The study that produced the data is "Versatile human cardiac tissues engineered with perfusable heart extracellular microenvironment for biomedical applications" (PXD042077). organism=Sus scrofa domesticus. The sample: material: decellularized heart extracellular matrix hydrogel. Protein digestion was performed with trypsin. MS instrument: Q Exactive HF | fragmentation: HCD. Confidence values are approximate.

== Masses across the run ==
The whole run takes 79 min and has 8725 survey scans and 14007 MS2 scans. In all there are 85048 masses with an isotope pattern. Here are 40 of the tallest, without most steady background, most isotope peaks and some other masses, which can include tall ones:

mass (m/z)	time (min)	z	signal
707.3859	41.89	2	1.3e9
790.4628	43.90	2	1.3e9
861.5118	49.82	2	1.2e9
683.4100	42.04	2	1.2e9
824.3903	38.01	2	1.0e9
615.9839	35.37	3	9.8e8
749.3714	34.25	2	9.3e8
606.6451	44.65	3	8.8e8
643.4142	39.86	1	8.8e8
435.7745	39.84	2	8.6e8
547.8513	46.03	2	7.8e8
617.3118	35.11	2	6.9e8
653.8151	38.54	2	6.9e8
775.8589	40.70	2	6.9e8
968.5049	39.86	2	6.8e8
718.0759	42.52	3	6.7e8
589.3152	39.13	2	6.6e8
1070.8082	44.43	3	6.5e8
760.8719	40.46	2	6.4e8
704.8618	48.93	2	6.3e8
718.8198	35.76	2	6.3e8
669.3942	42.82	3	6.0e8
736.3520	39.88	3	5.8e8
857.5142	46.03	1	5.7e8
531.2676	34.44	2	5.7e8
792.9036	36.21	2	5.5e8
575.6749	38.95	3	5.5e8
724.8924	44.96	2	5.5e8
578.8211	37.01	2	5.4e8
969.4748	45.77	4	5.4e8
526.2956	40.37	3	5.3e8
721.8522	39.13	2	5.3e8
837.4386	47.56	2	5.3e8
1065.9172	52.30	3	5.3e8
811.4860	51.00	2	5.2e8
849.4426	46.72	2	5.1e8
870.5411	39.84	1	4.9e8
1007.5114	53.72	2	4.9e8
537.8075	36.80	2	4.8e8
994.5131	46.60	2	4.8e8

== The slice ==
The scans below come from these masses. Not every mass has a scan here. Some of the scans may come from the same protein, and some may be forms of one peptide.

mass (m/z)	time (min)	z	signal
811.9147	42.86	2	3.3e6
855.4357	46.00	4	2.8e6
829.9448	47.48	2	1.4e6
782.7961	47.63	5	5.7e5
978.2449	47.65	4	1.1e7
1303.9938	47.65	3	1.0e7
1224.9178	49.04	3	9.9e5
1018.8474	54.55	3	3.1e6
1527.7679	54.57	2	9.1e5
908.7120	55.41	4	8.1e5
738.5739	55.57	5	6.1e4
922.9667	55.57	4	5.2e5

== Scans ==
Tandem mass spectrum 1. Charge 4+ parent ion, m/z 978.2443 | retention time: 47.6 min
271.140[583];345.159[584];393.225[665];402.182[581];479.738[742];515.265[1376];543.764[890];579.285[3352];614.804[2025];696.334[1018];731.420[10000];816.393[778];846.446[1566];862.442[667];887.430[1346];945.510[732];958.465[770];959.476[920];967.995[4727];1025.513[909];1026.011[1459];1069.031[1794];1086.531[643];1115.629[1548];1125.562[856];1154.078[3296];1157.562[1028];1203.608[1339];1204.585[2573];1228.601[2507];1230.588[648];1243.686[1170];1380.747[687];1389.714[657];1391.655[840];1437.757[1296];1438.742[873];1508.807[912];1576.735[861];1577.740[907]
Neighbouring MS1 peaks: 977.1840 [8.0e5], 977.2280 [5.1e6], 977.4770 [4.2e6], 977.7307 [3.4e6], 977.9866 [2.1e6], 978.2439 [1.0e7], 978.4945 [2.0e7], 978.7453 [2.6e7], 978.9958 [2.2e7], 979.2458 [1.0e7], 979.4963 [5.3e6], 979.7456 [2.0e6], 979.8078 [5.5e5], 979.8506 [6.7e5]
Peptide call: ALC(cam)GLTEAAAQAAYLVGISDPNSQAGHQGLVDPIQFAR
Estimated probability: 0.99
From: Talin 2 (TLN2, A0A8D1AWZ4)
Fragment assignments: 271.140 [int(AAQ)], 345.159 [b3], 393.225 [y3], 402.182 [b4], 515.265 [b5], 731.420 [y6], 816.393 [b8], 846.446 [y7], 862.442 [y16(2+)], 887.430 [b9], 945.510 [y8], 958.465 [b10], 959.476 [y18-NH3(2+)], 967.995 [y18(2+)], 1025.513 [y19(2+)], 1026.011 [y19(2+)+i], 1069.031 [y20(2+)], 1086.531 [b11], 1115.629 [y10], 1125.562 [y21(2+)], 1154.078 [y22(2+)], 1157.562 [b12], 1203.608 [y23(2+)], 1228.601 [b13], 1243.686 [y11], 1380.747 [y12], 1391.655 [b14], 1437.757 [y13], 1508.807 [y14]

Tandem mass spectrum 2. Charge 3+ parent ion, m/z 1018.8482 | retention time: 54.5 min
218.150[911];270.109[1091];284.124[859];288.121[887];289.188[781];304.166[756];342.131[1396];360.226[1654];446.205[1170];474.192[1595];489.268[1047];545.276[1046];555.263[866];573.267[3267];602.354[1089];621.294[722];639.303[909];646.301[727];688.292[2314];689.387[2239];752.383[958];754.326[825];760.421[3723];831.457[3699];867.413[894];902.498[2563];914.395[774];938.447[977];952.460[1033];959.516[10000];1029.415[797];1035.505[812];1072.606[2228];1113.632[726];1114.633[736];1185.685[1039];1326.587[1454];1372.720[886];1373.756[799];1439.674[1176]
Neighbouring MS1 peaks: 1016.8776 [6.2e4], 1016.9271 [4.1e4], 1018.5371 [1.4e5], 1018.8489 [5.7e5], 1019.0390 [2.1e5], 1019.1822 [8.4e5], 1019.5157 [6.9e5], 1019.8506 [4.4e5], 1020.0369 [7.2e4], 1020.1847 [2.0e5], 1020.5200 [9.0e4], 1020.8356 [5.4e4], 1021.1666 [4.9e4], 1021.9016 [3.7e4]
Peptide call: GTEWVDPEDPTVIAETELLGAAASIEAAAK
Estimated probability: 0.99
From: Talin 2 (TLN2, A0A8D1AWZ4)
Fragment assignments: 218.150 [y2], 270.109 [b3-H2O], 288.121 [b3], 289.188 [y3], 342.131 [int(DPE)], 360.226 [y4], 489.268 [y5], 545.276 [a5], 555.263 [b5-H2O], 573.267 [b5], 602.354 [y6], 639.303 [int(PEDPTV)], 688.292 [b6], 689.387 [y7], 760.421 [y8], 831.457 [y9], 902.498 [y10], 914.395 [b8], 959.516 [y11], 1029.415 [b9], 1072.606 [y12], 1185.685 [y13], 1326.587 [b12], 1439.674 [b13]

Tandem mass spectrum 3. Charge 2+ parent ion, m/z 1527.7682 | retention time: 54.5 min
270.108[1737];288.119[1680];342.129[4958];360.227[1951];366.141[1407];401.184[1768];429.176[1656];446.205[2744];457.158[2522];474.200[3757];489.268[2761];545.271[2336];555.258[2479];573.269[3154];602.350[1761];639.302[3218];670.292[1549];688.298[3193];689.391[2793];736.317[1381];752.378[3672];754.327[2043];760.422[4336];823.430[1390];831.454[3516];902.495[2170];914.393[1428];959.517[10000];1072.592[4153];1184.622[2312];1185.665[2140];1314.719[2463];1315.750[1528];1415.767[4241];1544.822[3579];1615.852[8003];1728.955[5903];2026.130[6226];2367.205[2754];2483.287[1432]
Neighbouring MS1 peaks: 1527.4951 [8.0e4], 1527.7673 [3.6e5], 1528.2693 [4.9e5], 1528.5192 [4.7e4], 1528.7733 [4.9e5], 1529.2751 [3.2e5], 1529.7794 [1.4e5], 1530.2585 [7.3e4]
The same neutral mass as scan 2, in a different charge state and at about the same time. The peaks in common include that scan's y6, y7, y8, y9, y10, y11, y12 and y13.
Peptide call: GTEWVDPEDPTVIAETELLGAAASIEAAAK
Estimated probability: 0.99
From: Talin 2 (TLN2, A0A8D1AWZ4)
Fragment assignments: 270.108 [b3-H2O], 288.119 [b3], 342.129 [int(DPE)], 360.227 [y4], 401.184 [int(WVD)], 446.205 [a4], 457.158 [int(DPED)], 474.200 [b4], 489.268 [y5], 545.271 [a5], 555.258 [b5-H2O], 573.269 [b5], 602.350 [y6], 639.302 [int(PEDPTV)], 670.292 [b6-H2O], 688.298 [b6], 689.391 [y7], 760.422 [y8], 831.454 [y9], 902.495 [y10], 914.393 [b8], 959.517 [y11], 1072.592 [y12], 1185.665 [y13], 1314.719 [y14], 1415.767 [y15], 1544.822 [y16], 1615.852 [y17], 1728.955 [y18], 2026.130 [y21], 2367.205 [y24]

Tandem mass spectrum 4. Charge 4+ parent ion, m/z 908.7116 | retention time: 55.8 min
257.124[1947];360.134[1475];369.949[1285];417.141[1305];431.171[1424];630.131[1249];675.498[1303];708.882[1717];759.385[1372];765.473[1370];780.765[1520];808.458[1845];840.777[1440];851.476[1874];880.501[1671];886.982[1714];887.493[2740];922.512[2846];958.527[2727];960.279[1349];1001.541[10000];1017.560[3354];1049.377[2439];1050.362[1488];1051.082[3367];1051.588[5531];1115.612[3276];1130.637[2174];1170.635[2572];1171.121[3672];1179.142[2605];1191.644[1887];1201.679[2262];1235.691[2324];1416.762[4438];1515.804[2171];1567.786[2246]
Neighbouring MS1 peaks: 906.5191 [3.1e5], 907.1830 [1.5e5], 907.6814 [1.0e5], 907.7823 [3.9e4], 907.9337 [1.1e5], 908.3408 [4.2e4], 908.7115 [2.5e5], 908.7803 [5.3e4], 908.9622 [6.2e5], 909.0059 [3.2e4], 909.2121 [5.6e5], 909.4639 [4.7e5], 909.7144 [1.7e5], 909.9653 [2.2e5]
Peptide call: AC(cam)QAATDDSELLQQVSAAASVVSQALHDLLQHVR
Estimated probability: 0.90
From: Talin 2 (TLN2, A0A8D1AWZ4)
Fragment assignments: 257.124 [int(QQ)], 360.134 [b3], 431.171 [b4], 708.882 [y12(2+)], 765.473 [y6], 851.476 [y15(2+)], 880.501 [y7], 886.982 [y16(2+)], 922.512 [y17(2+)], 1001.541 [y19(2+)], 1017.560 [y8], 1049.377 [b10], 1051.082 [y20(2+)], 1051.588 [y20(2+)+i], 1130.637 [y9], 1170.635 [y22-NH3(2+)], 1179.142 [y22(2+)], 1201.679 [y10], 1235.691 [y23(2+)], 1416.762 [y12]

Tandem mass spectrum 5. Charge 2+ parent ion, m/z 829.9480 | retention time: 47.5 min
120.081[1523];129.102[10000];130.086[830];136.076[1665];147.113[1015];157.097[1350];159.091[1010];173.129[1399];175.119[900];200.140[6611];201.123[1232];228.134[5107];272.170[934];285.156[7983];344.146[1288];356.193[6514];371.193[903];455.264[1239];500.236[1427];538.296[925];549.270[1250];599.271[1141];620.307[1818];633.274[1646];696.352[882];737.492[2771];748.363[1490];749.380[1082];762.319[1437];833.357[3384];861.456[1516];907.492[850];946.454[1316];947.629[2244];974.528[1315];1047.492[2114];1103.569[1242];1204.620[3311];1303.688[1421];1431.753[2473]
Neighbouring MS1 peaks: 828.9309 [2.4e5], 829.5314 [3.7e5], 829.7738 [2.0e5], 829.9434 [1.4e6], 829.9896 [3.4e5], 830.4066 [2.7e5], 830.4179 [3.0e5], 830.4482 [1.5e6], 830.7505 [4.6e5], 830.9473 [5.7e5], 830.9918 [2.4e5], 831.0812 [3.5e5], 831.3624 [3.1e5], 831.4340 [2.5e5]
Peptide call: (cam)-VAGAVTELIQAAEAMK
Estimated probability: 0.85
From: Talin 2 (TLN2, A0A8D1AWZ4)
Fragment assignments: 129.102 [a1], 130.086 [y1-NH3], 147.113 [y1], 157.097 [b1], 173.129 [int(VT-CO)], 200.140 [a2], 201.123 [int(VT)], 228.134 [b2], 285.156 [b3], 356.193 [b4], 455.264 [b5], 538.296 [b6-H2O], 549.270 [y5], 620.307 [y6], 748.363 [y7], 861.456 [y8], 974.528 [y9], 1103.569 [y10], 1204.620 [y11], 1303.688 [y12], 1431.753 [y14]

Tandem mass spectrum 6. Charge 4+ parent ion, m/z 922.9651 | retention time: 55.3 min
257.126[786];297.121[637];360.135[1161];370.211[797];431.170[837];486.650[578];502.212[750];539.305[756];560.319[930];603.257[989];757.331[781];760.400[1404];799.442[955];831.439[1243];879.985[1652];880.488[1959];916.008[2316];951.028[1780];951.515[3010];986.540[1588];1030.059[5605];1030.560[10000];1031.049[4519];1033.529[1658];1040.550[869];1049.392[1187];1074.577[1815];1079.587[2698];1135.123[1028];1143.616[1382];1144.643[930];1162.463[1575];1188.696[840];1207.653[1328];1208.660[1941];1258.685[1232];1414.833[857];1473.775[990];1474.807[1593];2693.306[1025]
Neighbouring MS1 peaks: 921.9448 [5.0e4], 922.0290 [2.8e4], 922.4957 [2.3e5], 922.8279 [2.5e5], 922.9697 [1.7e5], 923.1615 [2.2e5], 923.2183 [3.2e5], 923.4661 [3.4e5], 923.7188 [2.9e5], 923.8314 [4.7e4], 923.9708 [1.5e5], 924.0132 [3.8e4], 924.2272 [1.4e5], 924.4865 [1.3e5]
Against scan 4, the neutral mass is about 57.01 Da heavier. Recurring here: scan 4's b3, b4, b10 and y7. Moved by the same mass, divided by the ion's charge: scan 4's y8 to 1074.577, y10 to 1258.685, y12 to 1473.775, y15(2+) to 879.985, y17(2+) to 951.028.
Peptide call: AC(cam)QAATDDSELLQQVSAAASVVSQALH(cam)DLLQHVR
Estimated probability: 0.90
From: Talin 2 (TLN2, A0A8D1AWZ4)
Fragment assignments: 257.126 [int(QQ)], 360.135 [b3], 370.211 [int(LQQ)], 431.170 [b4], 502.212 [b5], 539.305 [y4], 603.257 [b6], 879.985 [y15(2+)], 880.488 [y7], 951.028 [y17(2+)], 986.540 [y18(2+)], 1030.059 [y19(2+)], 1030.560 [y19(2+)+i], 1049.392 [b10], 1074.577 [y8], 1079.587 [y20(2+)], 1135.123 [y21-NH3(2+)], 1143.616 [y21(2+)], 1162.463 [b11], 1207.653 [y22(2+)], 1258.685 [y10], 1473.775 [y12]

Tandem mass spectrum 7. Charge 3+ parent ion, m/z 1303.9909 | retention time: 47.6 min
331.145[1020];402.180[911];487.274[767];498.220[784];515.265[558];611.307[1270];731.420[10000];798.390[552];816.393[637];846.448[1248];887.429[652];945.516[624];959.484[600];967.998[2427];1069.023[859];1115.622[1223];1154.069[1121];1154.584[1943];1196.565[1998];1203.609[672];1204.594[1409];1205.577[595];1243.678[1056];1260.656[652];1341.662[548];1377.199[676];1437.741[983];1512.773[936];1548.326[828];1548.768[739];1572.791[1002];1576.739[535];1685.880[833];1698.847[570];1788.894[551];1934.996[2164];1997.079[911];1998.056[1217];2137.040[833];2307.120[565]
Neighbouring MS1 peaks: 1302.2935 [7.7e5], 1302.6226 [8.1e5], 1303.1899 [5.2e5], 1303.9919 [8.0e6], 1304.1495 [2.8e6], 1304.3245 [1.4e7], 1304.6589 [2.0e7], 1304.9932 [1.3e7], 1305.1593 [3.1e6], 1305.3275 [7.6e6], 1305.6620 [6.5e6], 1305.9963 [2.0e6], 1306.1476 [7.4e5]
The same neutral mass as scan 1, in a different charge state and at about the same time. The peaks in common include that scan's y8, y10, y11, y13, y18(2+), y20(2+), y22(2+) and y23(2+).
Peptide call: ALC(cam)GLTEAAAQAAYLVGISDPNSQAGHQGLVDPIQFAR
Estimated probability: 0.90
From: Talin 2 (TLN2, A0A8D1AWZ4)
Fragment assignments: 331.145 [int(LC(cam)G)], 402.180 [b4], 515.265 [b5], 731.420 [y6], 798.390 [b8-H2O], 816.393 [b8], 846.448 [y7], 887.429 [b9], 945.516 [y8], 959.484 [y18-NH3(2+)], 967.998 [y18(2+)], 1069.023 [y20(2+)], 1115.622 [y10], 1154.069 [y22(2+)], 1203.609 [y23(2+)], 1243.678 [y11], 1377.199 [y26(2+)], 1437.741 [y13], 1934.996 [y18], 2137.040 [y20], 2307.120 [y22]

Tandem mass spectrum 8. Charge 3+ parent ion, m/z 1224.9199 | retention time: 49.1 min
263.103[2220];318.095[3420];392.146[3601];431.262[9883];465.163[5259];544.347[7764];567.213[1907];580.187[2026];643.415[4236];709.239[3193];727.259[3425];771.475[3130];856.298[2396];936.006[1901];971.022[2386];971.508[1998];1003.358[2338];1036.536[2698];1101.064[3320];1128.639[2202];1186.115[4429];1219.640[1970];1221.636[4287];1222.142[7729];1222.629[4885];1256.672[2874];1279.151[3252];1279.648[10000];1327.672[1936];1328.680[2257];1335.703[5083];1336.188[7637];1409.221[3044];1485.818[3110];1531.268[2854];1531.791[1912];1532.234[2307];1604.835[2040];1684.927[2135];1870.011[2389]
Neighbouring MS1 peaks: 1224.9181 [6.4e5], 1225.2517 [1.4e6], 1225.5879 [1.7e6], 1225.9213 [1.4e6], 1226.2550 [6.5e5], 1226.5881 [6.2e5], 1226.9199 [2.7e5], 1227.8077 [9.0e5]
Peptide call: FSDDFDEFLDAGIEMAGQAQTKEDQIQVIGNLK
Estimated probability: 0.99
From: Talin 2 (TLN2, A0A8D1AWZ4)
Fragment assignments: 263.103 [int(DF)], 318.095 [int(SDD)], 392.146 [int(FDE)], 431.262 [y4], 465.163 [b4], 544.347 [y5], 643.415 [y6], 709.239 [b6-H2O], 727.259 [b6], 771.475 [y7], 856.298 [b7], 971.022 [y18(2+)], 1003.358 [b8], 1036.536 [y19(2+)], 1101.064 [y20(2+)], 1186.115 [y22(2+)], 1221.636 [y23(2+)], 1222.142 [y23(2+)+i], 1256.672 [y11], 1279.151 [y24(2+)], 1335.703 [y25(2+)], 1409.221 [y26(2+)], 1485.818 [y13], 1531.268 [y28(2+)], 1684.927 [y15], 1870.011 [y17]

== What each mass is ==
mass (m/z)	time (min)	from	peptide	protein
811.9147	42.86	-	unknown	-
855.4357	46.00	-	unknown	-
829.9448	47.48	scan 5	(cam)-VAGAVTELIQAAEAMK	TLN2
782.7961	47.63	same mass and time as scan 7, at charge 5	ALC(cam)GLTEAAAQAAYLVGISDPNSQAGHQGLVDPIQFAR	TLN2
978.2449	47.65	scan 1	ALC(cam)GLTEAAAQAAYLVGISDPNSQAGHQGLVDPIQFAR	TLN2
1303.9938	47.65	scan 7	ALC(cam)GLTEAAAQAAYLVGISDPNSQAGHQGLVDPIQFAR	TLN2
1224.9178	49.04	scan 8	FSDDFDEFLDAGIEMAGQAQTKEDQIQVIGNLK	TLN2
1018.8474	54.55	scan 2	GTEWVDPEDPTVIAETELLGAAASIEAAAK	TLN2
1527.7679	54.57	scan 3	GTEWVDPEDPTVIAETELLGAAASIEAAAK	TLN2
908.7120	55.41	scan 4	AC(cam)QAATDDSELLQQVSAAASVVSQALHDLLQHVR	TLN2
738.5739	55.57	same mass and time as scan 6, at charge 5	AC(cam)QAATDDSELLQQVSAAASVVSQALH(cam)DLLQHVR	TLN2
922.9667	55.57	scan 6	AC(cam)QAATDDSELLQQVSAAASVVSQALH(cam)DLLQHVR	TLN2

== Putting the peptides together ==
- Scans 1, 2, 3, 4, 5, 6, 7 and 8: 5 peptides of Talin 2 (TLN2, A0A8D1AWZ4). These scans cover residues 756-789, 1276-1308, 1434-1471 and 2277-2322 of its 2542 residues.